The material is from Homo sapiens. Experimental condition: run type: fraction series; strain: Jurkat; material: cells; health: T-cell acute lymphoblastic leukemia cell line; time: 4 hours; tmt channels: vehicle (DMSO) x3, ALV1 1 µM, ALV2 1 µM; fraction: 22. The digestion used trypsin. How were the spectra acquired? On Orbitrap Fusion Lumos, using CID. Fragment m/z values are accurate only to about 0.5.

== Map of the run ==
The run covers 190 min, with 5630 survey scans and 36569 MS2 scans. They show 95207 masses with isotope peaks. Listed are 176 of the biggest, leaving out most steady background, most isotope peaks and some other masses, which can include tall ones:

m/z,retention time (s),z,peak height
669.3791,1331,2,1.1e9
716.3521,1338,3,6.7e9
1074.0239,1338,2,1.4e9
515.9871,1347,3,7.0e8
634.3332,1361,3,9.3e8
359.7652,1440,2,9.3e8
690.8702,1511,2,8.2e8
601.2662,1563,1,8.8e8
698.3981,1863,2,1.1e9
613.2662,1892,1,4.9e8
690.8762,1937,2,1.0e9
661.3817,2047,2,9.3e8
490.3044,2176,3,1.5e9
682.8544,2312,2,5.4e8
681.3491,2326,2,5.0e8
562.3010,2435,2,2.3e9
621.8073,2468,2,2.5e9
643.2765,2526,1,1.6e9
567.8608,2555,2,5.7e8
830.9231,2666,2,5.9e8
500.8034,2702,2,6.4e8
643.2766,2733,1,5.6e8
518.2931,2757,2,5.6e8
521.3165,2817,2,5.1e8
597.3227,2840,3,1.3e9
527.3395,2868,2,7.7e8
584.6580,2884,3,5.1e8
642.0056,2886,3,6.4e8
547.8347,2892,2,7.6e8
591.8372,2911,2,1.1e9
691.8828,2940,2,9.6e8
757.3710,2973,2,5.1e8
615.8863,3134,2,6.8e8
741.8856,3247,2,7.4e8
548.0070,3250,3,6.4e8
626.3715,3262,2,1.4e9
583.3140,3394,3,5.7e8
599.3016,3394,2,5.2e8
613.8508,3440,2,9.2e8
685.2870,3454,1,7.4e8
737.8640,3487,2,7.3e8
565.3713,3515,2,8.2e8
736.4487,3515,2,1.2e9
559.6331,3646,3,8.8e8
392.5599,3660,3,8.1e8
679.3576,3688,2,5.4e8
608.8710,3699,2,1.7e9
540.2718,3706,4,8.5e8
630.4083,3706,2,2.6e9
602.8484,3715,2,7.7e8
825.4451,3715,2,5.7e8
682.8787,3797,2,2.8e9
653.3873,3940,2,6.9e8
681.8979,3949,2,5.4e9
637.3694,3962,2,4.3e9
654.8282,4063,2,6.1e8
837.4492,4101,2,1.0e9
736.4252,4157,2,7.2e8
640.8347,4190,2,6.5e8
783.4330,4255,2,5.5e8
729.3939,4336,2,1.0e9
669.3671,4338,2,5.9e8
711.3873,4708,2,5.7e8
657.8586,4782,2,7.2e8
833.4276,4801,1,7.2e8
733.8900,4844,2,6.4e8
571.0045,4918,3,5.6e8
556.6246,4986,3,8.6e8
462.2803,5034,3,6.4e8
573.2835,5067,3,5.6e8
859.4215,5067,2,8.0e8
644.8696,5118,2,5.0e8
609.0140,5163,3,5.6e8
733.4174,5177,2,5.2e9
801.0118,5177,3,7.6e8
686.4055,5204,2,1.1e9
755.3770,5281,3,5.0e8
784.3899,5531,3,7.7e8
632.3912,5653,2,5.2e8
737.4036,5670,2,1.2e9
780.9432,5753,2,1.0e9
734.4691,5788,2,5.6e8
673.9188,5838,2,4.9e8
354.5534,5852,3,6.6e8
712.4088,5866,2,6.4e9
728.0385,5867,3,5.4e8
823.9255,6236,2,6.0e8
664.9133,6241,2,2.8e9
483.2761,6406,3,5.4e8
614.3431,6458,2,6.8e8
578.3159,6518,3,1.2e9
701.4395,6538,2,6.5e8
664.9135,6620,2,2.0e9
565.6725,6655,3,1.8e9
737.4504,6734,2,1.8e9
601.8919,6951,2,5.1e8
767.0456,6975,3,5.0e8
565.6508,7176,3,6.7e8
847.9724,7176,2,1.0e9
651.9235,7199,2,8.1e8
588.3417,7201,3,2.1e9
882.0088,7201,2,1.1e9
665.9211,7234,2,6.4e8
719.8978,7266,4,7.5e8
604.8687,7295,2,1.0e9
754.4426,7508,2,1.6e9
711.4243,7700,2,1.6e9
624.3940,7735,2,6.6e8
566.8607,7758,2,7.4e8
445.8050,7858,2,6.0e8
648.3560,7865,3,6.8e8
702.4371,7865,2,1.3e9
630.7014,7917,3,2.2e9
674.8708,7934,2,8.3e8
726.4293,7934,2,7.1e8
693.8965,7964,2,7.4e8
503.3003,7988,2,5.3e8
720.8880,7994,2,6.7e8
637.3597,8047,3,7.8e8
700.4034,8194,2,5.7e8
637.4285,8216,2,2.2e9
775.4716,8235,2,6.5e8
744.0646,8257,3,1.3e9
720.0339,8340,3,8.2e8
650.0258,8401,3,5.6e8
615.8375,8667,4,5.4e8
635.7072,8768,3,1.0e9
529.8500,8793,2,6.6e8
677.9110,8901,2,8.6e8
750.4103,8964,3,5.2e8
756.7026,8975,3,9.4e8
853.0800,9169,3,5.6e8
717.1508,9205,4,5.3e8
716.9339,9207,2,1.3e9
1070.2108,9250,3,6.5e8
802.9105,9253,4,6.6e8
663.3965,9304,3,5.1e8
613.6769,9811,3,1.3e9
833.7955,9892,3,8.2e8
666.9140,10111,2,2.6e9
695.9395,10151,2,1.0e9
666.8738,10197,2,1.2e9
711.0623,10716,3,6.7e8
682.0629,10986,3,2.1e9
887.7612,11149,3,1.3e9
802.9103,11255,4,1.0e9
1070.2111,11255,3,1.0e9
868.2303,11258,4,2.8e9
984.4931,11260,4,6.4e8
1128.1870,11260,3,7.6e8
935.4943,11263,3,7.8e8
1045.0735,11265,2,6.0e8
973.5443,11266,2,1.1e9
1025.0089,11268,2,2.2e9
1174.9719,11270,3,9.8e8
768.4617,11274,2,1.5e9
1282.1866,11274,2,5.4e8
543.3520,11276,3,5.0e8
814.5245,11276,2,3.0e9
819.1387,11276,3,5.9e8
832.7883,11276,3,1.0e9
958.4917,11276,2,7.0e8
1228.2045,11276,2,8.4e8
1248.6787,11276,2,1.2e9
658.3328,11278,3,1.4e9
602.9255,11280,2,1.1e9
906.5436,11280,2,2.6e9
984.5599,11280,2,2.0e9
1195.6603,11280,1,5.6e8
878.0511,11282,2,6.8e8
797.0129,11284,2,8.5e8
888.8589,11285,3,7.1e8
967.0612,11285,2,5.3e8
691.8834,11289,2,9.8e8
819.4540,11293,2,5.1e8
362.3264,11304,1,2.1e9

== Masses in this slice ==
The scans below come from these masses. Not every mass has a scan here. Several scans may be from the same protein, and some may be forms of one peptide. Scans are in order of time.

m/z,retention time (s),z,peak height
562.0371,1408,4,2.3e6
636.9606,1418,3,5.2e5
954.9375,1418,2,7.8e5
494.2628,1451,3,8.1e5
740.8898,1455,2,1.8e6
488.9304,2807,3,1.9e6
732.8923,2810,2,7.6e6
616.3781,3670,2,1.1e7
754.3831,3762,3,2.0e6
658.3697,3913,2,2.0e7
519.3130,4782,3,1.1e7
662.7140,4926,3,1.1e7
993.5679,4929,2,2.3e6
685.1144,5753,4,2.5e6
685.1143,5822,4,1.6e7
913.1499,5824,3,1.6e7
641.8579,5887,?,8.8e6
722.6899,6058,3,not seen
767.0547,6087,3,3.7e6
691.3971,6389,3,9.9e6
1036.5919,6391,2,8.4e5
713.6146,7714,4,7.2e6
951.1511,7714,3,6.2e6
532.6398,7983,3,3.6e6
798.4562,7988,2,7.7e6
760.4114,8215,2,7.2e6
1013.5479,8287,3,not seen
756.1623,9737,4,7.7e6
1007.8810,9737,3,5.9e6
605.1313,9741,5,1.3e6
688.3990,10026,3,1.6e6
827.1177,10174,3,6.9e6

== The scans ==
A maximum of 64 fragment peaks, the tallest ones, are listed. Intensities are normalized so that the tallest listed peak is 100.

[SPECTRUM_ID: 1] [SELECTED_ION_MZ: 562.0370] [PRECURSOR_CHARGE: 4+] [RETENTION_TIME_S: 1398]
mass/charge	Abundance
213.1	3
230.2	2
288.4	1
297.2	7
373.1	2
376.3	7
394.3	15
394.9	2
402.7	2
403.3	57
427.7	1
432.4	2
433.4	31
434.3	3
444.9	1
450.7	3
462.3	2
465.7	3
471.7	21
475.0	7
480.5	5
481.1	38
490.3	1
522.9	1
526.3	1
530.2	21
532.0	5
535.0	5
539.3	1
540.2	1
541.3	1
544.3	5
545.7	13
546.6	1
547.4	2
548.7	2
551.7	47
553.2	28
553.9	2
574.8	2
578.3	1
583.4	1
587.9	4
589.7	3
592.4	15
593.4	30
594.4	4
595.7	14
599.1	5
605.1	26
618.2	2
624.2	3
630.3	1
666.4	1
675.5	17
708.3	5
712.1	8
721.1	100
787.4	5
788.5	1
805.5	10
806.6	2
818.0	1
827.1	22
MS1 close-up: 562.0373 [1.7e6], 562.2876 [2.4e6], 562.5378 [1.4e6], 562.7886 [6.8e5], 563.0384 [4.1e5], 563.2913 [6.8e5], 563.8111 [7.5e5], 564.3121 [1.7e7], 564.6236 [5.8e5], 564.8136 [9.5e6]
Explained peaks: [(376.3, "y1"), (403.3, "y5²⁺"), (433.4, "y2"), (434.3, "y2 13C"), (480.5, "b2"), (481.1, "b10³⁺"), (532.0, "y7²⁺"), (551.7, "b12³⁺"), (592.4, "b8²⁺"), (593.4, "y3"), (594.4, "y3 13C"), (605.1, "b13³⁺ or y8-NH3²⁺"), (708.3, "y4"), (721.1, "b10²⁺"), (787.4, "y5-H2O"), (788.5, "y5-H2O 13C"), (805.5, "y5"), (806.6, "y5 13C"), (827.1, "b12²⁺")]
What it could be:
#1 [TMT6plex]-IHTGERPYPC[Carbamidomethyl]PDC[Carbamidomethyl]GK[TMT6plex] (prob. 99%)
Source protein: Zinc finger protein 574 (ZNF574, Q6ZN55)

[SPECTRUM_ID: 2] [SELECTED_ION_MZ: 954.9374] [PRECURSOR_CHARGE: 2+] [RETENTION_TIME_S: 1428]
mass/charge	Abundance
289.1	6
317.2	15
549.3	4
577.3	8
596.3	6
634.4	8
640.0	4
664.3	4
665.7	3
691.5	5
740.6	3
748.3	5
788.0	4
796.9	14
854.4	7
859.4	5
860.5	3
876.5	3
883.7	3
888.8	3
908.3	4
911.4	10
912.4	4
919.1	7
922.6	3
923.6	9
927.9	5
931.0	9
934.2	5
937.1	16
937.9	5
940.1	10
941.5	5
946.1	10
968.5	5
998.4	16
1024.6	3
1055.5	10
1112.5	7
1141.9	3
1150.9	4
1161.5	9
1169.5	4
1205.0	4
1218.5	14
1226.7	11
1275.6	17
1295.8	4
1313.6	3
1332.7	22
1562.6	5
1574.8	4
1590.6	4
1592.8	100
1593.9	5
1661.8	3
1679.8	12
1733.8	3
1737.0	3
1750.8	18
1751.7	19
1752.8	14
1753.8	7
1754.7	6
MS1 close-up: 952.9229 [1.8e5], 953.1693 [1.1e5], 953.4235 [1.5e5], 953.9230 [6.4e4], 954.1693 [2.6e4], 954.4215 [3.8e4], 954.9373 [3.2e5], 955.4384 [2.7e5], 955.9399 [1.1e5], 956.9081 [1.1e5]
Explained peaks: [(317.2, "b1"), (549.3, "a3"), (577.3, "b3"), (596.3, "y6"), (634.4, "b4"), (691.5, "b5"), (740.6, "y8"), (796.9, "y18²⁺"), (854.4, "y10"), (911.4, "b7"), (912.4, "b7 13C"), (941.5, "y11"), (946.1, "p-H2O²⁺"), (968.5, "b8"), (998.4, "y12"), (1055.5, "b9"), (1112.5, "b10"), (1161.5, "y13"), (1169.5, "b11"), (1218.5, "y14"), (1226.7, "b12"), (1275.6, "y15"), (1313.6, "b13"), (1332.7, "y16"), (1574.8, "y18-H2O"), (1590.6, "b16"), (1592.8, "y18"), (1593.9, "y18 13C")]
What it could be:
#1 [TMT6plex]-SPYGGGYGSGGGSGGYGSR (prob. 99%)
Source protein: Heterogeneous nuclear ribonucleoprotein A3 (HNRNPA3, P51991)

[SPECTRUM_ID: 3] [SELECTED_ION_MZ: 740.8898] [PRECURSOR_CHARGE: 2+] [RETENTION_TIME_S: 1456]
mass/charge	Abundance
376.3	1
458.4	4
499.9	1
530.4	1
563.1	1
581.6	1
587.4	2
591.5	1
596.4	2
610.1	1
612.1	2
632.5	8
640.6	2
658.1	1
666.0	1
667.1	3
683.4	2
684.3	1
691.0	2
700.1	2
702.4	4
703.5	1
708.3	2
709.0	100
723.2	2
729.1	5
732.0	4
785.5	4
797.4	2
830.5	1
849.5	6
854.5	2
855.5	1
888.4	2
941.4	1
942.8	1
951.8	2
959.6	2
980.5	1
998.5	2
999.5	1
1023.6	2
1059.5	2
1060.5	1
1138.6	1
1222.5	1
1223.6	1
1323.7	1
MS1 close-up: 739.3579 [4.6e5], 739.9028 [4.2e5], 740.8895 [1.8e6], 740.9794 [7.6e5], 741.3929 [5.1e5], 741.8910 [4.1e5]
Explained peaks: [(458.4, "b2"), (632.5, "y3"), (732.0, "p-H2O²⁺"), (849.5, "b5"), (1023.6, "y6")]
What it could be:
#1 [TMT6plex]-LDEM[Oxidation]DQQK[TMT6plex] (prob. 90%)
Source protein: Epidermal growth factor receptor substrate 15-like 1 (EPS15L1, Q9UBC2)

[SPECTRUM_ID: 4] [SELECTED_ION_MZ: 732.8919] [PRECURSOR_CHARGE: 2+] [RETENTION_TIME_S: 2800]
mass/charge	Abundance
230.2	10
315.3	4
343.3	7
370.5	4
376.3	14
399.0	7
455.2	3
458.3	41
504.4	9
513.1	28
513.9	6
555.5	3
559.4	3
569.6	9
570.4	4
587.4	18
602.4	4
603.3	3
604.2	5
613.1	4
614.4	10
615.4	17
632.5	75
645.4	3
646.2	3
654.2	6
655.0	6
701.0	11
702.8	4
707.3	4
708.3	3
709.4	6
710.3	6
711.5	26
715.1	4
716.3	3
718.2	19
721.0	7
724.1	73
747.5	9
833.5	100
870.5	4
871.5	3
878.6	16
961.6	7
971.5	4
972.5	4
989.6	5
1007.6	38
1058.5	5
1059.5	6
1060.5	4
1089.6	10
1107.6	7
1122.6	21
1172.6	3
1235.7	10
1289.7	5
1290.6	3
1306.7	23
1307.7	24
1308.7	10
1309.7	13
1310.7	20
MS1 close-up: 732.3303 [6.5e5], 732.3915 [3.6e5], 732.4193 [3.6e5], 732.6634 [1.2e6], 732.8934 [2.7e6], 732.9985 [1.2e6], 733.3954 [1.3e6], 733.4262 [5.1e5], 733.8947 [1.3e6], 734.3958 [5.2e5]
Against scan 3, the neutral mass is about 16.00 Da lighter. Recurring here: scan 3's b2 and y3. Moved by the same mass: that scan's b5 to 833.5, y6 to 1007.6.
Explained peaks: [(315.3, "a1"), (343.3, "b1"), (376.3, "y1"), (458.3, "b2"), (504.4, "y2"), (559.4, "a3"), (587.4, "b3"), (614.4, "y3-H2O"), (615.4, "y3-NH3"), (632.5, "y3"), (724.1, "p-H2O²⁺"), (747.5, "y4"), (833.5, "b5"), (878.6, "y5"), (961.6, "b6"), (989.6, "y6-H2O"), (1007.6, "y6"), (1089.6, "b7"), (1122.6, "y7")]
What it could be:
#1 [TMT6plex]-LDEMDQQK[TMT6plex] (prob. 99%)
Source protein: Epidermal growth factor receptor substrate 15-like 1 (EPS15L1, Q9UBC2)

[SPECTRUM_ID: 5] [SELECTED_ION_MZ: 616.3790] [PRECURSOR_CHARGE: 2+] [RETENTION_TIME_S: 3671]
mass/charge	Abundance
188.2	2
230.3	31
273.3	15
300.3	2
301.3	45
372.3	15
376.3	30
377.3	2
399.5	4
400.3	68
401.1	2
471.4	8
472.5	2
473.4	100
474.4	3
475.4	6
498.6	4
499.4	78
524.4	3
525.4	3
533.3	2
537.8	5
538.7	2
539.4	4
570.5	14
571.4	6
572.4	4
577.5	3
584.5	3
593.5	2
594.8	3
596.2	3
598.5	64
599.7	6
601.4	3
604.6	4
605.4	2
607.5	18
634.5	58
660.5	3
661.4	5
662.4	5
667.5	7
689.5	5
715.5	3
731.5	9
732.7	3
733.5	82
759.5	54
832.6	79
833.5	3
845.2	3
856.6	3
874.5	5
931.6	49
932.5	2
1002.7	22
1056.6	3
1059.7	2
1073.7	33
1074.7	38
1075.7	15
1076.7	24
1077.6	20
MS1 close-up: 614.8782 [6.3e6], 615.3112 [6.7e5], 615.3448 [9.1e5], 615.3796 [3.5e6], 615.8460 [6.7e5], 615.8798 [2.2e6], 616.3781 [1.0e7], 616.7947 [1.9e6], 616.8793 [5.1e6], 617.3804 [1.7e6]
Explained peaks: [(273.3, "a1"), (301.3, "b1"), (372.3, "a2"), (376.3, "y1"), (377.3, "y1 13C"), (400.3, "b2"), (471.4, "a3"), (473.4, "y2"), (474.4, "y2 13C"), (499.4, "b3"), (604.6, "y3"), (607.5, "p-H2O²⁺"), (715.5, "y4-H2O"), (731.5, "a5"), (733.5, "y4"), (759.5, "b5"), (832.6, "y5"), (833.5, "y5 13C"), (856.6, "b6"), (931.6, "y6"), (932.5, "y6 13C")]
What it could be:
#1 [TMT6plex]-AVVEMPK[TMT6plex] (prob. 40%)
#2 [TMT6plex]-AVEVMPK[TMT6plex] (prob. 5%)
The peaks leave doubt about the order of one residue pair.

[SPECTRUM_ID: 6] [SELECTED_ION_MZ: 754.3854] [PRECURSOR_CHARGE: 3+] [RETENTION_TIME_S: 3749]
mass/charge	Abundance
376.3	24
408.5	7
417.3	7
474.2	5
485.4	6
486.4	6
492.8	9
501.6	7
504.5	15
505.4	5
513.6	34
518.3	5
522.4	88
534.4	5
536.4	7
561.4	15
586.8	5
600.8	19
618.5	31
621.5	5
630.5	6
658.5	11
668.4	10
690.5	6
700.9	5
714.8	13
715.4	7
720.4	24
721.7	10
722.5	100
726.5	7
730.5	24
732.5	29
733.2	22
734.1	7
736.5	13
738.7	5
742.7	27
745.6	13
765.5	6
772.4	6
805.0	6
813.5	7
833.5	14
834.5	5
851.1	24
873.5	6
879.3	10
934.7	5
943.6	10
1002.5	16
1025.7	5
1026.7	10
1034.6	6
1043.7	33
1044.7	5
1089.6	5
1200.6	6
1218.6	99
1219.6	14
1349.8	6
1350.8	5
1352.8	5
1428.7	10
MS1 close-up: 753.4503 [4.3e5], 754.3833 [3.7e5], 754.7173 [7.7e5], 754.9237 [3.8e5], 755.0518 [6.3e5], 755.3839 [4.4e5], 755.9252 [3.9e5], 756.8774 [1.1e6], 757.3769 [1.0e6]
Explained peaks: [(376.3, "y1"), (417.3, "y6²⁺"), (486.4, "y2-H2O"), (504.5, "y2"), (505.4, "y2 13C"), (513.6, "y8-H2O²⁺"), (522.4, "y8²⁺ or b2"), (561.4, "y3"), (600.8, "b8-H2O²⁺"), (618.5, "y4"), (621.5, "y10-H2O²⁺"), (630.5, "y10²⁺"), (658.5, "b9²⁺"), (668.4, "b3-NH3"), (714.8, "b10²⁺"), (732.5, "y5"), (736.5, "y12-H2O²⁺"), (745.6, "y12²⁺"), (765.5, "b11²⁺"), (772.4, "b4"), (813.5, "b12-H2O²⁺"), (833.5, "y6"), (834.5, "y6 13C"), (851.1, "b13²⁺"), (873.5, "b5"), (879.3, "b14²⁺"), (1002.5, "b6"), (1025.7, "y8-H2O"), (1026.7, "y8-NH3"), (1043.7, "y8"), (1044.7, "y8 13C"), (1089.6, "b7"), (1200.6, "b8-H2O"), (1218.6, "b8"), (1219.6, "b8 13C"), (1428.7, "b10")]
What it could be:
#1 [TMT6plex]-EYYSTESEPLTNGGQK[TMT6plex] (prob. 99%)
Source protein: Bridge-like lipid transfer protein family member 3B (BLTP3B, A0JNW5)

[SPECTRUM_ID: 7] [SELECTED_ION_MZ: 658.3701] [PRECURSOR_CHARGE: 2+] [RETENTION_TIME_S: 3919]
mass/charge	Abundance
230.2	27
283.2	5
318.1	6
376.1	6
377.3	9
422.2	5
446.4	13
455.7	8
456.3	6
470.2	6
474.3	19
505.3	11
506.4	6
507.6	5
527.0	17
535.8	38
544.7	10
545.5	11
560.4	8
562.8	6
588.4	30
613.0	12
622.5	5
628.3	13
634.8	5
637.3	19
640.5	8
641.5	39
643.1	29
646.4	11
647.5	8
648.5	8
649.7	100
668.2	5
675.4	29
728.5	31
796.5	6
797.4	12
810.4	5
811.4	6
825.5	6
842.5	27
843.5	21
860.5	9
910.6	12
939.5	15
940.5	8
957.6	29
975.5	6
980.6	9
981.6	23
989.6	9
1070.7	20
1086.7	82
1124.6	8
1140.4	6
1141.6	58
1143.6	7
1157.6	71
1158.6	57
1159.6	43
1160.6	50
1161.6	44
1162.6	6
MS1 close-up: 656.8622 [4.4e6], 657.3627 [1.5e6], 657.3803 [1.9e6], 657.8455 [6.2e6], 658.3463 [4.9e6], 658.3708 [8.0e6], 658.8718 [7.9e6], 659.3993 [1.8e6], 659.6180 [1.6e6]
Explained peaks: [(446.4, "a2"), (474.3, "b2"), (560.4, "a3"), (588.4, "b3"), (641.5, "y6"), (649.7, "p-H2O²⁺"), (675.4, "b4"), (728.5, "y7"), (842.5, "y8"), (843.5, "b6"), (939.5, "b7-H2O"), (957.6, "b7"), (989.6, "y9"), (1070.7, "b8"), (1124.6, "b9-NH3"), (1141.6, "b9")]
What it could be:
#1 [TMT6plex]-PFNSPANLAR (prob. 99%)
Source protein: Zinc finger protein 574 (ZNF574, Q6ZN55)

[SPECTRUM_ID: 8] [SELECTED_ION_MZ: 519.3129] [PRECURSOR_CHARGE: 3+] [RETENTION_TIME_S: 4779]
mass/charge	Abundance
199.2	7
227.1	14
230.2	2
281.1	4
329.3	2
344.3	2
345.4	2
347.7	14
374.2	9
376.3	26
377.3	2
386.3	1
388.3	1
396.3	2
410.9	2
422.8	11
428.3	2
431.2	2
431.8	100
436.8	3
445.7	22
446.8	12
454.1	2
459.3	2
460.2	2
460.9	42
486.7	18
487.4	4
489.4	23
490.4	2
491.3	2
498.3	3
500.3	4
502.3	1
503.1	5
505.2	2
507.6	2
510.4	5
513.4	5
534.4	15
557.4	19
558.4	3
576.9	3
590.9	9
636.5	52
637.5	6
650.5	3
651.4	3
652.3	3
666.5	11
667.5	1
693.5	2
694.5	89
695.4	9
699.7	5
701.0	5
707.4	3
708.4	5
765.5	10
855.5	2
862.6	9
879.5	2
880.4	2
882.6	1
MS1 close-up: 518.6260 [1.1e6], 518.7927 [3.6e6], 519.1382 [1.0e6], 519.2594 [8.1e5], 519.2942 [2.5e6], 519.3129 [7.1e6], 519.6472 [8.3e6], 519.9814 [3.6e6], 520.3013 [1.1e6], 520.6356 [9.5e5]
Explained peaks: [(347.7, "b4²⁺"), (376.3, "y1"), (377.3, "y1 13C"), (422.8, "y5-H2O²⁺"), (431.8, "y5²⁺"), (460.9, "b6²⁺"), (489.4, "y2"), (490.4, "y2 13C"), (500.3, "y6²⁺"), (534.4, "b7²⁺"), (557.4, "b3"), (558.4, "b3 13C"), (590.9, "b8²⁺"), (636.5, "y3"), (637.5, "y3 13C"), (694.5, "b4"), (695.4, "b4 13C"), (765.5, "y4"), (862.6, "y5")]
What it could be:
#1 [TMT6plex]-VVEHPEFLK[TMT6plex] (prob. 99%)
Source protein: Gelsolin (GSN, Q3SX14, Bos taurus), a common contaminant

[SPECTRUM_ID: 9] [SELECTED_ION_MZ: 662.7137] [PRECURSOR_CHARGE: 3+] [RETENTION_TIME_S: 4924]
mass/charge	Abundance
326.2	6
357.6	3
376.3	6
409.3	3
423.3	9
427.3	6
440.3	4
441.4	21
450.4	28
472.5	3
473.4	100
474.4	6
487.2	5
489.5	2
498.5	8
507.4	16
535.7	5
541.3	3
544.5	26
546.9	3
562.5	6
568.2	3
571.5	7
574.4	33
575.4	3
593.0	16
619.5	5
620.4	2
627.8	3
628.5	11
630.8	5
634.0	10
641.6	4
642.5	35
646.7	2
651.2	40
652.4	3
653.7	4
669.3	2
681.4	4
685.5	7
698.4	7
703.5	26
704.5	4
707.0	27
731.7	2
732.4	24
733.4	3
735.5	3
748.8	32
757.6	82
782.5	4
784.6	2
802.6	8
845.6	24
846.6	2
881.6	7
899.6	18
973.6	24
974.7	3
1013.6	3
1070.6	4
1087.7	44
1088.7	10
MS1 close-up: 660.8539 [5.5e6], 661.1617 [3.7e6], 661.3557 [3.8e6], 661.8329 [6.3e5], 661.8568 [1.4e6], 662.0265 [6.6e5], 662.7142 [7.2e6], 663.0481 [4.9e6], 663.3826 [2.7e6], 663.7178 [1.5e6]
Explained peaks: [(376.3, "y1"), (423.3, "b6²⁺"), (450.4, "y6²⁺"), (473.4, "y2"), (474.4, "y2 13C"), (498.5, "y7-H2O²⁺"), (507.4, "y7²⁺"), (544.5, "b8²⁺"), (571.5, "y8²⁺"), (574.4, "y3"), (575.4, "y3 13C"), (593.0, "b9²⁺"), (642.5, "b10²⁺"), (685.5, "y4-H2O"), (703.5, "y4"), (707.0, "b11²⁺"), (732.4, "b5"), (733.4, "b5 13C"), (748.8, "b12-H2O²⁺"), (757.6, "b12²⁺"), (802.6, "y5"), (845.6, "b6"), (846.6, "b6 13C"), (881.6, "y6-H2O"), (899.6, "y6"), (973.6, "b7"), (974.7, "b7 13C"), (1013.6, "y7"), (1070.6, "b8-NH3"), (1087.7, "b8"), (1088.7, "b8 13C")]
What it could be:
#1 [TMT6plex]-NSSTIIQNPVETPK[TMT6plex] (prob. 99%)
Source protein: Coilin (COIL, P38432)

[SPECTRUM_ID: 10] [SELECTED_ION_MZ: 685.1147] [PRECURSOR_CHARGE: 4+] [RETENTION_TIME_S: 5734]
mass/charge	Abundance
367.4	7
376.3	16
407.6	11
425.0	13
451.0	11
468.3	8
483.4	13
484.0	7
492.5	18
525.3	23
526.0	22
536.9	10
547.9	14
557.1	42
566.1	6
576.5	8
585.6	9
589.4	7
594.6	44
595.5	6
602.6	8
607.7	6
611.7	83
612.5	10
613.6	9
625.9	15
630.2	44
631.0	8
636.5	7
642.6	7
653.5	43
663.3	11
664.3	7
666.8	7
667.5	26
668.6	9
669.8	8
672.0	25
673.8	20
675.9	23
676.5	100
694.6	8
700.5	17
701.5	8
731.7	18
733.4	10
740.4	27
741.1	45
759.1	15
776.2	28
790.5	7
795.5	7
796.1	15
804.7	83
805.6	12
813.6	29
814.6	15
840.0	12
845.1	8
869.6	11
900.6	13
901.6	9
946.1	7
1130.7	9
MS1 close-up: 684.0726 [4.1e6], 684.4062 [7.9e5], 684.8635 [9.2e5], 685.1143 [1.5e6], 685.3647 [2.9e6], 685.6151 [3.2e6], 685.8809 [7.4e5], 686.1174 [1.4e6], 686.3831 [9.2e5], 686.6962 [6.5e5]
Explained peaks: [(367.4, "y2²⁺"), (376.3, "y1"), (425.0, "y3²⁺"), (468.3, "y4²⁺"), (525.3, "y5²⁺"), (536.9, "y11³⁺"), (585.6, "b9-H2O²⁺"), (594.6, "b9²⁺"), (611.7, "y7²⁺"), (630.2, "b10²⁺"), (642.6, "y14³⁺"), (694.6, "b11²⁺"), (700.5, "b4"), (701.5, "b4 13C"), (733.4, "y2"), (740.4, "y9²⁺"), (759.1, "b12²⁺"), (776.2, "y10²⁺"), (804.7, "y11²⁺"), (813.6, "b5"), (814.6, "b5 13C"), (845.1, "b14²⁺"), (900.6, "b6"), (901.6, "b6 13C"), (1130.7, "b8")]
What it could be:
#1 [TMT6plex]-LEEVLSTEGAEEN[Deamidated]GNSDK[TMT6plex]K[TMT6plex] (prob. 90%)
#2 [TMT6plex]-LEEVLSTEGAEENGN[Deamidated]SDK[TMT6plex]K[TMT6plex] (prob. 5%)
Localization is not certain.
Source protein: Protein phosphatase 1G (PPM1G, O15355)

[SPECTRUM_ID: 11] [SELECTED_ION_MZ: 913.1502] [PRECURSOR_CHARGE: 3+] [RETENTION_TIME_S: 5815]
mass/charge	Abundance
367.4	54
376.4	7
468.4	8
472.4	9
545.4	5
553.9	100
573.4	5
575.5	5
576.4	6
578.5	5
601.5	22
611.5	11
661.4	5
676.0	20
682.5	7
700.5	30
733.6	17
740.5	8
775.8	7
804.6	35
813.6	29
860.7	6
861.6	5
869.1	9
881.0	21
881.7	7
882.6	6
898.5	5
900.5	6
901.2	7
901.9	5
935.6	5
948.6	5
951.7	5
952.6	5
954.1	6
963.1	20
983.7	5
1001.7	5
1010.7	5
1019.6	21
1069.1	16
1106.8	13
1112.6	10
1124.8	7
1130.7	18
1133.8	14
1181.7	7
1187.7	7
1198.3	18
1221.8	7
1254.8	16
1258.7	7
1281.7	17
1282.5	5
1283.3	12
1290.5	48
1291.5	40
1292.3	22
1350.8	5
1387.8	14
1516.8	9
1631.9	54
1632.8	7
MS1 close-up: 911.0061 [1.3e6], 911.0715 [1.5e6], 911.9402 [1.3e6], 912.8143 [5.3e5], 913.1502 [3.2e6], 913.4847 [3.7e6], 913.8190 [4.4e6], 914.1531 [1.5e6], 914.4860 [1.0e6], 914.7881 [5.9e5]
The same neutral mass as scan 10, at another charge. The peaks in common include that scan's b8, y1, y2, y2²⁺, y4²⁺, y7²⁺, y9²⁺ and y11²⁺.
Explained peaks: [(367.4, "y2²⁺"), (376.4, "y1"), (468.4, "y4²⁺"), (472.4, "b2"), (553.9, "y6²⁺"), (573.4, "a3"), (601.5, "b3"), (611.5, "y7²⁺"), (676.0, "y8²⁺"), (682.5, "b4-H2O"), (700.5, "b4"), (733.6, "y2"), (740.5, "y9²⁺"), (804.6, "y11²⁺"), (813.6, "b5"), (869.1, "y12²⁺"), (900.5, "b6"), (901.9, "b15²⁺"), (935.6, "y4"), (954.1, "y14-H2O²⁺"), (963.1, "y14²⁺"), (983.7, "b7-H2O"), (1001.7, "b7"), (1010.7, "y15-H2O²⁺"), (1019.6, "y15²⁺"), (1069.1, "y16²⁺"), (1106.8, "y6"), (1112.6, "b8-H2O"), (1124.8, "y17-H2O²⁺"), (1130.7, "b8"), (1133.8, "y17²⁺"), (1181.7, "b18²⁺"), (1187.7, "b9"), (1198.3, "y18²⁺"), (1221.8, "y7"), (1258.7, "b10"), (1350.8, "y8"), (1387.8, "b11"), (1516.8, "b12"), (1631.9, "b13"), (1632.8, "b13 13C")]
What it could be:
#1 [TMT6plex]-LEEVLSTEGAEEN[Deamidated]GNSDK[TMT6plex]K[TMT6plex] (prob. 98%)
Source protein: Protein phosphatase 1G (PPM1G, O15355)

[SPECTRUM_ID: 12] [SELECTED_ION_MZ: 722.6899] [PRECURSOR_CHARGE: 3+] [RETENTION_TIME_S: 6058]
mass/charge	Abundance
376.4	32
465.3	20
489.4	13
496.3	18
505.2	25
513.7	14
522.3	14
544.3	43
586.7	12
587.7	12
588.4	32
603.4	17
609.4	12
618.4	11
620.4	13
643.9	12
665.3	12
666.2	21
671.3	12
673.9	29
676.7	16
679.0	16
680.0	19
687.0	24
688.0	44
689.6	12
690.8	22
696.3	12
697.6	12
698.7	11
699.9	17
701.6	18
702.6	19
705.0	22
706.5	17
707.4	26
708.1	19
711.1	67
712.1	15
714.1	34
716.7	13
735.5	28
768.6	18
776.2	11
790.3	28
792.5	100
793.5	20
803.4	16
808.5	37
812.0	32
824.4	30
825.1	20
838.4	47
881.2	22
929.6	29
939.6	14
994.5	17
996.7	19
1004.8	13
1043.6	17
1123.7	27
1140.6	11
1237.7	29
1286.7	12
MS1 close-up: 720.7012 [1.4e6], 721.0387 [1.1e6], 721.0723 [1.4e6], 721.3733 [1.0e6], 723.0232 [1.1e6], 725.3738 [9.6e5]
Explained peaks: [(465.3, "y8²⁺"), (522.3, "y9²⁺"), (544.3, "b3"), (588.4, "y5"), (679.0, "b9-H2O²⁺"), (680.0, "y11²⁺"), (688.0, "b9²⁺"), (707.4, "b4"), (735.5, "y6"), (790.3, "b11²⁺"), (792.5, "y7"), (793.5, "y7 13C"), (808.5, "b5"), (812.0, "y13²⁺"), (824.4, "b12-H2O²⁺"), (929.6, "y8"), (939.6, "b14²⁺"), (994.5, "b6"), (996.7, "b15²⁺"), (1043.6, "y9"), (1123.7, "b7"), (1237.7, "b8")]
What it could be:
#1 [TMT6plex]-AQDYTWENHGFSLVNR (prob. 99%)
Source protein: Sestrin-3 (SESN3, P58005)

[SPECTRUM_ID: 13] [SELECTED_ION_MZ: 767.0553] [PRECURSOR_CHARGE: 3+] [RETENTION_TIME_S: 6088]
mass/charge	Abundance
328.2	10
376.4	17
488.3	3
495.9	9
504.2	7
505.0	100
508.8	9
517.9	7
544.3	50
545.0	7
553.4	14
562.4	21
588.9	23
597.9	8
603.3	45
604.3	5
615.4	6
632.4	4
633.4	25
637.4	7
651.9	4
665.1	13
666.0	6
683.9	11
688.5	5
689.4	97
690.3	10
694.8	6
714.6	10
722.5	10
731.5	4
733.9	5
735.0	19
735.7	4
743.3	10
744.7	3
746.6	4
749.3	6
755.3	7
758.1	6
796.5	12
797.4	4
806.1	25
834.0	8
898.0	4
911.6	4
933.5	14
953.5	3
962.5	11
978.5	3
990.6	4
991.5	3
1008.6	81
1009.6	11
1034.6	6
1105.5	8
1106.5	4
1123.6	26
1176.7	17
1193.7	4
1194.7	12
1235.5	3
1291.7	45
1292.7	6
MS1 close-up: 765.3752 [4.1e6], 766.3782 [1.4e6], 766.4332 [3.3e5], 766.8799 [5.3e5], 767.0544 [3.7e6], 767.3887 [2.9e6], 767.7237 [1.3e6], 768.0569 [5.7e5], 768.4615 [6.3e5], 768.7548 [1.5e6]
Explained peaks: [(376.4, "y1"), (505.0, "y6²⁺"), (508.8, "b8-H2O²⁺"), (517.9, "b8²⁺"), (544.3, "b9-H2O²⁺"), (553.4, "b9²⁺"), (562.4, "a4 or y7²⁺"), (588.9, "b10²⁺ or y8-H2O²⁺"), (597.9, "y8²⁺"), (615.4, "y3-H2O"), (633.4, "y3"), (637.4, "b11-H2O²⁺"), (683.9, "y10²⁺"), (689.4, "b5"), (690.3, "b5 13C"), (796.5, "y4"), (797.4, "y4 13C"), (806.1, "y12²⁺"), (834.0, "b14²⁺"), (898.0, "b15²⁺"), (911.6, "y5"), (933.5, "b7"), (953.5, "b16-H2O²⁺"), (962.5, "b16²⁺"), (990.6, "y6-H2O"), (1008.6, "y6"), (1009.6, "y6 13C"), (1034.6, "b8"), (1105.5, "b9 or y7-H2O"), (1123.6, "y7"), (1176.7, "b10"), (1194.7, "y8"), (1291.7, "b11"), (1292.7, "b11 13C")]
What it could be:
#1 [TMT6plex]-TSDGVPFTAADPDYQEK[TMT6plex] (prob. 99%)
Source protein: Polyadenylate-binding protein-interacting protein 1 (PAIP1, Q9H074)

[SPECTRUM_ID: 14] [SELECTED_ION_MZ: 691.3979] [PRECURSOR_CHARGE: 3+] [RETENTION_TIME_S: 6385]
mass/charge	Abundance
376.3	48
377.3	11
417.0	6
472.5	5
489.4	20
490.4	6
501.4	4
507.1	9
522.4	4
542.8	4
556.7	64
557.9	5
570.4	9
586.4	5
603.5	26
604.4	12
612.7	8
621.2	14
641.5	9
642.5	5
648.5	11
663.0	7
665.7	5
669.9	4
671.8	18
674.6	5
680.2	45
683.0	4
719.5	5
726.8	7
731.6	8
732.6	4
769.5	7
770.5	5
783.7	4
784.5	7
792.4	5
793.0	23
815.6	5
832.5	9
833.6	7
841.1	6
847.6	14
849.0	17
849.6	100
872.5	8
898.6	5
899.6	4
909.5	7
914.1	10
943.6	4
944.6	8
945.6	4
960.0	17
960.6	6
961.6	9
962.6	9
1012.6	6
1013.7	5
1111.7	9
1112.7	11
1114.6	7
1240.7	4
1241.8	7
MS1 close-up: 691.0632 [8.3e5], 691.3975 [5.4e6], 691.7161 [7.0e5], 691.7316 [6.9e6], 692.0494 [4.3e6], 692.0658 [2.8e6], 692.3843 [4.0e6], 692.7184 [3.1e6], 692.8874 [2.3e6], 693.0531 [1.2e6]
Explained peaks: [(376.3, "y1"), (377.3, "y1 13C"), (489.4, "y2"), (490.4, "y2 13C"), (507.1, "b7²⁺"), (556.7, "b8²⁺"), (570.4, "b3"), (586.4, "y3-NH3"), (603.5, "y3"), (604.4, "y3 13C"), (621.2, "b9²⁺"), (641.5, "b4"), (642.5, "b4 13C"), (671.8, "b10²⁺"), (731.6, "y4"), (732.6, "y4 13C"), (769.5, "b5"), (815.6, "y5-NH3"), (832.5, "y5"), (849.0, "b13²⁺"), (898.6, "b6"), (943.6, "y6-H2O"), (944.6, "y6-NH3"), (945.6, "y6-NH3 13C"), (961.6, "y6"), (1012.6, "b7"), (1111.7, "b8"), (1240.7, "b9")]
What it could be:
#1 [TMT6plex]-NLLAQENVETQNLK[TMT6plex] (prob. 99%)
Source protein: Afadin- and alpha-actinin-binding protein (SSX2IP, Q9Y2D8)

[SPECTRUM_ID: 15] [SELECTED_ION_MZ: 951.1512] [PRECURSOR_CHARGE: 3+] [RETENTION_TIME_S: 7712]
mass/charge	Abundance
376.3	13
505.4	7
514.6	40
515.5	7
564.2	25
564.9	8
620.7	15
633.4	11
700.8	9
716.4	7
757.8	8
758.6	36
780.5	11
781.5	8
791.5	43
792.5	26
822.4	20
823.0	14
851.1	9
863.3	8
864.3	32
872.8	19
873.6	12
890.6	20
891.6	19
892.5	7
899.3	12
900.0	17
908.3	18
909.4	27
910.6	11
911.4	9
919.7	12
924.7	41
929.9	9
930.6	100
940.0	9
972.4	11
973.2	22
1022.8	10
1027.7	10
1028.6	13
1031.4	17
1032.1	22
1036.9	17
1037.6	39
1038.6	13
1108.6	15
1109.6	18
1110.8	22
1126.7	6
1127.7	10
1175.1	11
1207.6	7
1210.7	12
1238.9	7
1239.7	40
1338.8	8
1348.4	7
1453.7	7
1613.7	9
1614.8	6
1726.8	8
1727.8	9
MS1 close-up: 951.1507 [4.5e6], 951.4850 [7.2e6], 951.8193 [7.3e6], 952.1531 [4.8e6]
Explained peaks: [(376.3, "y1"), (505.4, "y2"), (514.6, "b7²⁺"), (564.2, "b8²⁺"), (620.7, "b9²⁺"), (633.4, "y3"), (700.8, "b10²⁺"), (757.8, "b11²⁺"), (780.5, "y4"), (791.5, "b5"), (792.5, "b5 13C"), (822.4, "b12²⁺"), (872.8, "b13²⁺"), (890.6, "b6"), (908.3, "b14²⁺"), (909.4, "y5"), (910.6, "y5 13C"), (972.4, "b15²⁺ or y14-H2O²⁺"), (1027.7, "b7"), (1031.4, "y15²⁺"), (1036.9, "b16²⁺"), (1037.6, "y6"), (1038.6, "y6 13C"), (1108.6, "y7"), (1126.7, "b8"), (1238.9, "b19²⁺"), (1239.7, "b9")]
What it could be:
#1 [TMT6plex]-LLGYDVHVLC[Carbamidomethyl]DQTAQEM[Oxidation]QEK[TMT6plex] (prob. 99%)
Source protein: Caspase-2 (CASP2, P42575)

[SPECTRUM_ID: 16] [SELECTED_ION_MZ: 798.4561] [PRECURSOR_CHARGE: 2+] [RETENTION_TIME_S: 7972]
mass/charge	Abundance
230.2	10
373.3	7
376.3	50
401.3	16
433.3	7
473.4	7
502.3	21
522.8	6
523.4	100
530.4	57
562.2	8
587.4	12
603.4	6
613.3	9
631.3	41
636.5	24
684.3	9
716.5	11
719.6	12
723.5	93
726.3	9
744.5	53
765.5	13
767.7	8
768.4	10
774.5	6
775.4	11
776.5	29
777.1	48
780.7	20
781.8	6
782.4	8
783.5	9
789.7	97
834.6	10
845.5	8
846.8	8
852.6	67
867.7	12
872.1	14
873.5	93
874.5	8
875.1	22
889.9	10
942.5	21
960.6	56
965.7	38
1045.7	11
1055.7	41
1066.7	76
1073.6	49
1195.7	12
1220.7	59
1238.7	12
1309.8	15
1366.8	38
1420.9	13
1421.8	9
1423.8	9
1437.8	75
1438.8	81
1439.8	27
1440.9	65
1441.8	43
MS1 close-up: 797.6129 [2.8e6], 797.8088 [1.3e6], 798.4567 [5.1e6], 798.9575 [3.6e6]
Explained peaks: [(373.3, "a2"), (376.3, "y1"), (401.3, "b2"), (502.3, "a3"), (523.4, "y2"), (530.4, "b3"), (603.4, "a4"), (613.3, "b4-H2O"), (631.3, "b4"), (636.5, "y3"), (716.5, "a5"), (723.5, "y4"), (744.5, "b5"), (789.7, "p-H2O²⁺"), (834.6, "y5-H2O"), (845.5, "a6"), (852.6, "y5"), (873.5, "b6"), (874.5, "b6 13C"), (942.5, "b7-H2O"), (960.6, "b7"), (965.7, "y6"), (1055.7, "b8-H2O"), (1066.7, "y7"), (1073.6, "b8"), (1195.7, "y8"), (1220.7, "b9"), (1309.8, "y9")]
What it could be:
#1 [TMT6plex]-GNETIESIFK[TMT6plex] (prob. 99%)
Source protein: Bridge-like lipid transfer protein family member 3B (BLTP3B, A0JNW5)

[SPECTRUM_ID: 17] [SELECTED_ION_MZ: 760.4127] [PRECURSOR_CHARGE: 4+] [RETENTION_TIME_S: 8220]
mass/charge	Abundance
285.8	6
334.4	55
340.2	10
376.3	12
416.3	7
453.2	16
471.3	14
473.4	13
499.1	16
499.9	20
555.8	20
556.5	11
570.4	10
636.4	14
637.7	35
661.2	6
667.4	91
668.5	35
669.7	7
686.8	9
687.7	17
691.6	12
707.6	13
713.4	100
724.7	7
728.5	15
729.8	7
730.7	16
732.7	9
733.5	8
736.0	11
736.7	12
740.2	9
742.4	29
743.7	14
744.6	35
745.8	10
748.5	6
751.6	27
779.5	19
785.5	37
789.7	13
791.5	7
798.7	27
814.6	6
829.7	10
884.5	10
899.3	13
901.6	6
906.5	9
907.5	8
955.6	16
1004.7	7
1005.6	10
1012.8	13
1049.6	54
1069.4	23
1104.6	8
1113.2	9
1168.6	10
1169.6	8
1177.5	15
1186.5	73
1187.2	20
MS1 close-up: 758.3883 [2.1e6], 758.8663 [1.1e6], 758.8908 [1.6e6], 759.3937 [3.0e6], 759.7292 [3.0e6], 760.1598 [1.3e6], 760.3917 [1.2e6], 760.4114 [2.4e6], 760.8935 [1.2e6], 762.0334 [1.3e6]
Explained peaks: [(285.8, "y3²⁺"), (334.4, "y4²⁺"), (376.3, "y1"), (473.4, "y2"), (570.4, "y3"), (667.4, "y4"), (668.5, "y4 13C"), (691.6, "b11²⁺"), (744.6, "b5"), (745.8, "b5 13C"), (798.7, "b13²⁺"), (814.6, "y5"), (884.5, "y6-NH3"), (899.3, "b15²⁺ or y23³⁺"), (901.6, "y6"), (955.6, "b16²⁺"), (1012.8, "b17²⁺"), (1069.4, "b18²⁺"), (1186.5, "b20²⁺")]
What it could be:
#1 [TMT6plex]-LVAC[Carbamidomethyl]AQSGHEVTLSNLNLSM[Oxidation]PPPK[TMT6plex] picked at isotope +1 (prob. 80%)
#2 [TMT6plex]-LVAC[Carbamidomethyl]AQ[Deamidated]SGHEVTLSNLNLSM[Oxidation]PPPK[TMT6plex] (prob. 10%)
The extra dalton could be deamidation or an isotope peak.
Source protein: Epidermal growth factor receptor substrate 15-like 1 (EPS15L1, Q9UBC2)

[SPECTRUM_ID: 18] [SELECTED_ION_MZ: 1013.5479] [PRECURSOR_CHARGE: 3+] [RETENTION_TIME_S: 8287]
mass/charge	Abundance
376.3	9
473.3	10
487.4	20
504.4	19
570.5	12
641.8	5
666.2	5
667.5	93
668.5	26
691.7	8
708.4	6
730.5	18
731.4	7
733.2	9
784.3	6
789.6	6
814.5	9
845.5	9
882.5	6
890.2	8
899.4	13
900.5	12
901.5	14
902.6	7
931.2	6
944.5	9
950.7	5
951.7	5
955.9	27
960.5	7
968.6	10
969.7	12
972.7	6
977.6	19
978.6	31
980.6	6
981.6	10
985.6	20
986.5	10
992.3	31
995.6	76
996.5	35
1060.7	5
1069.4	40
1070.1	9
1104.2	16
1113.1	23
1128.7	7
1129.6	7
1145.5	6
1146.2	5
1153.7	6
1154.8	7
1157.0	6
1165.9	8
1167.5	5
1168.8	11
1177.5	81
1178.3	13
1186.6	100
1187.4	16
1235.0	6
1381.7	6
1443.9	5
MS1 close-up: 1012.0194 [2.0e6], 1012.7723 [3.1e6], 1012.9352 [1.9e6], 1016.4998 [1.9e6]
Explained peaks: [(376.3, "y1"), (473.3, "y2"), (570.5, "y3"), (641.8, "b10²⁺"), (667.5, "y4"), (668.5, "y4 13C"), (691.7, "b11²⁺"), (733.2, "b12-H2O²⁺"), (814.5, "y5"), (899.4, "b15²⁺"), (901.5, "y6"), (902.6, "y6 13C"), (955.9, "b16²⁺"), (1060.7, "b18-H2O²⁺"), (1069.4, "b18²⁺"), (1104.2, "b19-H2O²⁺"), (1113.1, "b19²⁺"), (1128.7, "y8"), (1153.7, "b9"), (1177.5, "b20-H2O²⁺"), (1186.6, "b20²⁺"), (1381.7, "b11"), (1443.9, "y11")]
What it could be:
#1 [TMT6plex]-LVAC[Carbamidomethyl]AQSGHEVTLSN[Deamidated]LNLSM[Oxidation]PPPK[TMT6plex] (prob. 55%)
#2 [TMT6plex]-LVAC[Carbamidomethyl]AQSGHEVTLSNLNLSM[Oxidation]PPPK[TMT6plex] picked at isotope +1 (prob. 30%)
#3 [TMT6plex]-LVAC[Carbamidomethyl]AQSGHEVTLSNLN[Deamidated]LSM[Oxidation]PPPK[TMT6plex] (prob. 5%)
The extra dalton could be deamidation or an isotope peak.
Source protein: Epidermal growth factor receptor substrate 15-like 1 (EPS15L1, Q9UBC2)

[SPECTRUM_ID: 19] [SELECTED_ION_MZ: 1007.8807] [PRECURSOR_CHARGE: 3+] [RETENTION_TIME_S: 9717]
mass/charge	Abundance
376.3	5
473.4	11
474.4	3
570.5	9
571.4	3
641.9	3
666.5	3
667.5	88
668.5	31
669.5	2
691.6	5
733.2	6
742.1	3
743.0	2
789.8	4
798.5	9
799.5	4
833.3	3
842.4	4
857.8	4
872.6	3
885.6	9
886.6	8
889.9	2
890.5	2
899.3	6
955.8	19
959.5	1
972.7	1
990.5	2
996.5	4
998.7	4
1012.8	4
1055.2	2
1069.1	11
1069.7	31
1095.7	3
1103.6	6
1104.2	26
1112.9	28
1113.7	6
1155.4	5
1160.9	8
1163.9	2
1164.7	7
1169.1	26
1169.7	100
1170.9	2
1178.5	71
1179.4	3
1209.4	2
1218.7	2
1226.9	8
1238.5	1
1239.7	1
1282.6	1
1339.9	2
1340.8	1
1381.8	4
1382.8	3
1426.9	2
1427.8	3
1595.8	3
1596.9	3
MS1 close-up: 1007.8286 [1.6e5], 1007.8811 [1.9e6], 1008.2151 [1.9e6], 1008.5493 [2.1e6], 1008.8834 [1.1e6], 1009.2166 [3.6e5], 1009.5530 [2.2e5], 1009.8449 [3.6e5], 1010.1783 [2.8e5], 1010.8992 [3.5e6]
Explained peaks: [(376.3, "y1"), (473.4, "y2"), (474.4, "y2 13C"), (570.5, "y3"), (571.4, "y3 13C"), (641.9, "b10²⁺"), (667.5, "y4"), (668.5, "y4 13C"), (691.6, "b11²⁺"), (742.1, "b12²⁺"), (798.5, "y5"), (799.5, "y5 13C"), (872.6, "b6"), (885.6, "y6"), (955.8, "b16²⁺"), (998.7, "y7"), (1012.8, "b17²⁺"), (1069.1, "b18²⁺"), (1095.7, "y8-NH3"), (1103.6, "b19-H2O²⁺"), (1112.9, "b19²⁺"), (1169.1, "b20-H2O²⁺"), (1178.5, "b20²⁺"), (1226.9, "b21²⁺"), (1381.8, "b11"), (1382.8, "b11 13C"), (1595.8, "b13"), (1596.9, "b13 13C")]
What it could be:
#1 [TMT6plex]-LVAC[Carbamidomethyl]AQSGHEVTLSNLNLSMPPPK[TMT6plex] (prob. 99%)
Source protein: Epidermal growth factor receptor substrate 15-like 1 (EPS15L1, Q9UBC2)

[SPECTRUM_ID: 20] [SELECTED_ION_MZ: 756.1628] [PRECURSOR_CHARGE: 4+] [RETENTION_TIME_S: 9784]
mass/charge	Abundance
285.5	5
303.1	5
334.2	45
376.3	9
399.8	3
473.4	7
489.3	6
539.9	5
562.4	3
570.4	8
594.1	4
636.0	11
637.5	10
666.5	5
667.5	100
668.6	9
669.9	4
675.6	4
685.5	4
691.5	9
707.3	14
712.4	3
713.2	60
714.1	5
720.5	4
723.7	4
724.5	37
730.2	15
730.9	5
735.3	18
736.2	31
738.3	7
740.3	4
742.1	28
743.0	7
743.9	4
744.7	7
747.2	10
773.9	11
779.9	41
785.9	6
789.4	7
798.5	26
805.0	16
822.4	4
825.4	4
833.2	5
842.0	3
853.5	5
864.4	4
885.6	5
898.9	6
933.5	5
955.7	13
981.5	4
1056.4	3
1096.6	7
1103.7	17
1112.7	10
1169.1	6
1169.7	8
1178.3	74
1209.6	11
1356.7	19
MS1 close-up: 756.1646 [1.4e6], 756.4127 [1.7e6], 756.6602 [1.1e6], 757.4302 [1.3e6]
Same neutral mass as scan 19, in a different charge state. Shared peaks include scan 19's b12²⁺, b16²⁺, b20²⁺, y1, y2, y3, y4 and y6.
Explained peaks: [(334.2, "y4²⁺"), (376.3, "y1"), (399.8, "y5²⁺"), (473.4, "y2"), (570.4, "y3"), (667.5, "y4"), (668.6, "y4 13C"), (691.5, "b11²⁺"), (742.1, "b12²⁺"), (798.5, "y5 or b13²⁺"), (842.0, "b14²⁺"), (885.6, "y6"), (955.7, "b16²⁺"), (981.5, "y7-NH3"), (1103.7, "b19-H2O²⁺"), (1112.7, "y8 or b19²⁺"), (1178.3, "b20²⁺")]
What it could be:
#1 [TMT6plex]-LVAC[Carbamidomethyl]AQSGHEVTLSNLNLSMPPPK[TMT6plex] (prob. 99%)
Source protein: Epidermal growth factor receptor substrate 15-like 1 (EPS15L1, Q9UBC2)

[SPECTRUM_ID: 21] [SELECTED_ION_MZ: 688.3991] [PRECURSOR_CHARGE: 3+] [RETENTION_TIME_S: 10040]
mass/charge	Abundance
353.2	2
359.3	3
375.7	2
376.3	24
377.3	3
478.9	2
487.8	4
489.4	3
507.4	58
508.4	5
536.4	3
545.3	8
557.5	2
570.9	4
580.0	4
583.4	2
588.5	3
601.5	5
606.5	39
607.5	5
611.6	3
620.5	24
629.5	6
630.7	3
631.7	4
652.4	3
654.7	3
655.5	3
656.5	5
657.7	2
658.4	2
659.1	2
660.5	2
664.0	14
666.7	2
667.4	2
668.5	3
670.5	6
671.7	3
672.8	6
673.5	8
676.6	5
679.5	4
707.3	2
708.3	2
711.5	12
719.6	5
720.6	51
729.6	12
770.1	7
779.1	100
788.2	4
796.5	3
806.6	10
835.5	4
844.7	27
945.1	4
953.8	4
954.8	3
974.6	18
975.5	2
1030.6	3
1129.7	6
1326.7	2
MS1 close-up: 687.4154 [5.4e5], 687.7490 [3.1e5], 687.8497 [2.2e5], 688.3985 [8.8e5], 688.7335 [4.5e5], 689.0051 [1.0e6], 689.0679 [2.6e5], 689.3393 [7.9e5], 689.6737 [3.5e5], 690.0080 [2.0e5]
Explained peaks: [(359.3, "y1-NH3"), (376.3, "y1"), (377.3, "y1 13C"), (489.4, "y2-H2O"), (507.4, "y2"), (508.4, "y2 13C"), (545.3, "y8²⁺"), (557.5, "b3"), (570.9, "b9-H2O²⁺"), (580.0, "b9²⁺"), (588.5, "y3-H2O"), (606.5, "y3"), (607.5, "y3 13C"), (620.5, "b10-H2O²⁺"), (629.5, "b10²⁺"), (664.0, "b11-H2O²⁺"), (719.6, "y4"), (720.6, "b12-H2O²⁺"), (729.6, "b12²⁺"), (779.1, "b13²⁺"), (806.6, "y5"), (835.5, "b14-H2O²⁺"), (844.7, "b14²⁺"), (974.6, "b7"), (975.5, "b7 13C"), (1326.7, "b11-H2O")]
What it could be:
#1 [TMT6plex]-LITSDNTPSVSLVMK[TMT6plex] (prob. 99%)
Source protein: Inactive phospholipase C-like protein 1 (PLCL1, Q15111)

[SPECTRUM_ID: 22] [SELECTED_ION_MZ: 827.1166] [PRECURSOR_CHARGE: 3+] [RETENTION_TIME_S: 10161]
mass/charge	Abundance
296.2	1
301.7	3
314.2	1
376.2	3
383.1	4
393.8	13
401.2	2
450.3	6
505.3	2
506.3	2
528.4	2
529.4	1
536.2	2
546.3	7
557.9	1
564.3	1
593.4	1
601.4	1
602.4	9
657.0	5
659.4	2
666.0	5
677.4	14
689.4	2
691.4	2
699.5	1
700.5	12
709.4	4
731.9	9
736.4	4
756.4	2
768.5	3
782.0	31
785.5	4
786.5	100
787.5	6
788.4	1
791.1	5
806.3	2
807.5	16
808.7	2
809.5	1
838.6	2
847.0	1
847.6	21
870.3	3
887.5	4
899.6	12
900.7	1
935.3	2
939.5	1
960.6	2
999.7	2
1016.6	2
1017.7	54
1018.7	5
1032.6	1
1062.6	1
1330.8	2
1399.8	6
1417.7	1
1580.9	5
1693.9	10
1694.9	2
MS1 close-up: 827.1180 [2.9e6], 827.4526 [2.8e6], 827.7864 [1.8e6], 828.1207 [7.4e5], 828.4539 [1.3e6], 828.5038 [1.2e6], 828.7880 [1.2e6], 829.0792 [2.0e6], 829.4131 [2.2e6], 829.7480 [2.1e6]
Explained peaks: [(301.7, "y3²⁺"), (376.2, "y1"), (393.8, "y5²⁺"), (450.3, "y6²⁺"), (602.4, "y3"), (657.0, "b10-H2O²⁺"), (666.0, "b10²⁺"), (689.4, "y4"), (700.5, "b11-H2O²⁺"), (709.4, "b11²⁺"), (731.9, "y11²⁺"), (736.4, "b4"), (768.5, "y5-H2O"), (782.0, "b12-H2O²⁺"), (786.5, "y5"), (787.5, "y5 13C"), (791.1, "b12²⁺"), (807.5, "b5"), (847.6, "b13²⁺"), (899.6, "y6"), (900.7, "y6 13C"), (1017.7, "b7"), (1018.7, "b7 13C"), (1330.8, "b10"), (1399.8, "b11-H2O"), (1580.9, "b12"), (1693.9, "b13"), (1694.9, "b13 13C")]
What it could be:
#1 [TMT6plex]-LYTEAPLPSESYLPSPEK[TMT6plex] (prob. 99%)
Source protein: Inactive phospholipase C-like protein 1 (PLCL1, Q15111)

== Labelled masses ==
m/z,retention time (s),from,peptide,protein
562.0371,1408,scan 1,[TMT6plex]-IHTGERPYPC[Carbamidomethyl]PDC[Carbamidomethyl]GK[TMT6plex],ZNF574
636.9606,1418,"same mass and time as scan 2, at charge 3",[TMT6plex]-SPYGGGYGSGGGSGGYGSR,HNRNPA3
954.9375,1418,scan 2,[TMT6plex]-SPYGGGYGSGGGSGGYGSR,HNRNPA3
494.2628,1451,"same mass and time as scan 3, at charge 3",[TMT6plex]-LDEM[Oxidation]DQQK[TMT6plex],EPS15L1
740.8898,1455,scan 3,[TMT6plex]-LDEM[Oxidation]DQQK[TMT6plex],EPS15L1
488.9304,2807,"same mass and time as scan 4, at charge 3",[TMT6plex]-LDEMDQQK[TMT6plex],EPS15L1
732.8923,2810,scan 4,[TMT6plex]-LDEMDQQK[TMT6plex],EPS15L1
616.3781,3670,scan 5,[TMT6plex]-AVVEMPK[TMT6plex] (only a guess),-
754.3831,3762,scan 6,[TMT6plex]-EYYSTESEPLTNGGQK[TMT6plex],BLTP3B
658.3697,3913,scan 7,[TMT6plex]-PFNSPANLAR,ZNF574
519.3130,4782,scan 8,[TMT6plex]-VVEHPEFLK[TMT6plex],"GSN of Bos taurus, a contaminant"
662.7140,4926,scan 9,[TMT6plex]-NSSTIIQNPVETPK[TMT6plex],COIL
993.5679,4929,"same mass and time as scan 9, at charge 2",[TMT6plex]-NSSTIIQNPVETPK[TMT6plex],COIL
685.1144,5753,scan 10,[TMT6plex]-LEEVLSTEGAEEN[Deamidated]GNSDK[TMT6plex]K[TMT6plex] (site uncertain),PPM1G
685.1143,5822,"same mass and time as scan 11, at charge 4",[TMT6plex]-LEEVLSTEGAEEN[Deamidated]GNSDK[TMT6plex]K[TMT6plex],PPM1G
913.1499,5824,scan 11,[TMT6plex]-LEEVLSTEGAEEN[Deamidated]GNSDK[TMT6plex]K[TMT6plex],PPM1G
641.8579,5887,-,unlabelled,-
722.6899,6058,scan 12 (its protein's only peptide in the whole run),[TMT6plex]-AQDYTWENHGFSLVNR,SESN3 (rests on one peptide)
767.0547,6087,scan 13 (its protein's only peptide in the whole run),[TMT6plex]-TSDGVPFTAADPDYQEK[TMT6plex],PAIP1 (rests on one peptide)
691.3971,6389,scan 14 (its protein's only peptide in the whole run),[TMT6plex]-NLLAQENVETQNLK[TMT6plex],SSX2IP (rests on one peptide)
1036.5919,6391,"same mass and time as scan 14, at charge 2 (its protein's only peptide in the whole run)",[TMT6plex]-NLLAQENVETQNLK[TMT6plex],SSX2IP (rests on one peptide)
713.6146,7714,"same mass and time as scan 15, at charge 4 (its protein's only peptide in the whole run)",[TMT6plex]-LLGYDVHVLC[Carbamidomethyl]DQTAQEM[Oxidation]QEK[TMT6plex],CASP2 (rests on one peptide)
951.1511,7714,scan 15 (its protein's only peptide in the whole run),[TMT6plex]-LLGYDVHVLC[Carbamidomethyl]DQTAQEM[Oxidation]QEK[TMT6plex],CASP2 (rests on one peptide)
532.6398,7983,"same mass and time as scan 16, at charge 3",[TMT6plex]-GNETIESIFK[TMT6plex],BLTP3B
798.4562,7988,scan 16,[TMT6plex]-GNETIESIFK[TMT6plex],BLTP3B
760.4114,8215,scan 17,[TMT6plex]-LVAC[Carbamidomethyl]AQSGHEVTLSNLNLSM[Oxidation]PPPK[TMT6plex] picked at isotope +1 (uncertain),EPS15L1
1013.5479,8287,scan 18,[TMT6plex]-LVAC[Carbamidomethyl]AQSGHEVTLSN[Deamidated]LNLSM[Oxidation]PPPK[TMT6plex] (uncertain),EPS15L1
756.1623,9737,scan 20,[TMT6plex]-LVAC[Carbamidomethyl]AQSGHEVTLSNLNLSMPPPK[TMT6plex],EPS15L1
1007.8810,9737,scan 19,[TMT6plex]-LVAC[Carbamidomethyl]AQSGHEVTLSNLNLSMPPPK[TMT6plex],EPS15L1
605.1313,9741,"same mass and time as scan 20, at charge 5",[TMT6plex]-LVAC[Carbamidomethyl]AQSGHEVTLSNLNLSMPPPK[TMT6plex],EPS15L1
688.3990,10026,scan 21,[TMT6plex]-LITSDNTPSVSLVMK[TMT6plex],PLCL1
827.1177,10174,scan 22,[TMT6plex]-LYTEAPLPSESYLPSPEK[TMT6plex],PLCL1

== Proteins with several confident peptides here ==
- Scans 1 and 7: 2 peptides of Zinc finger protein 574 (ZNF574, Q6ZN55). These scans cover residues 531-540 and 759-773 of its 896 residues.
- Scans 3, 4, 17, 18, 19 and 20: 2 peptides of Epidermal growth factor receptor substrate 15-like 1 (EPS15L1, Q9UBC2). These scans cover residues 79-102 and 449-456 of its 864 residues.
- Scans 6 and 16: 2 peptides of Bridge-like lipid transfer protein family member 3B (BLTP3B, A0JNW5). These scans cover residues 771-786 and 1039-1048 of its 1464 residues.
- Scans 21 and 22: 2 peptides of Inactive phospholipase C-like protein 1 (PLCL1, Q15111). These scans cover residues 515-532 and 934-948 of its 1095 residues.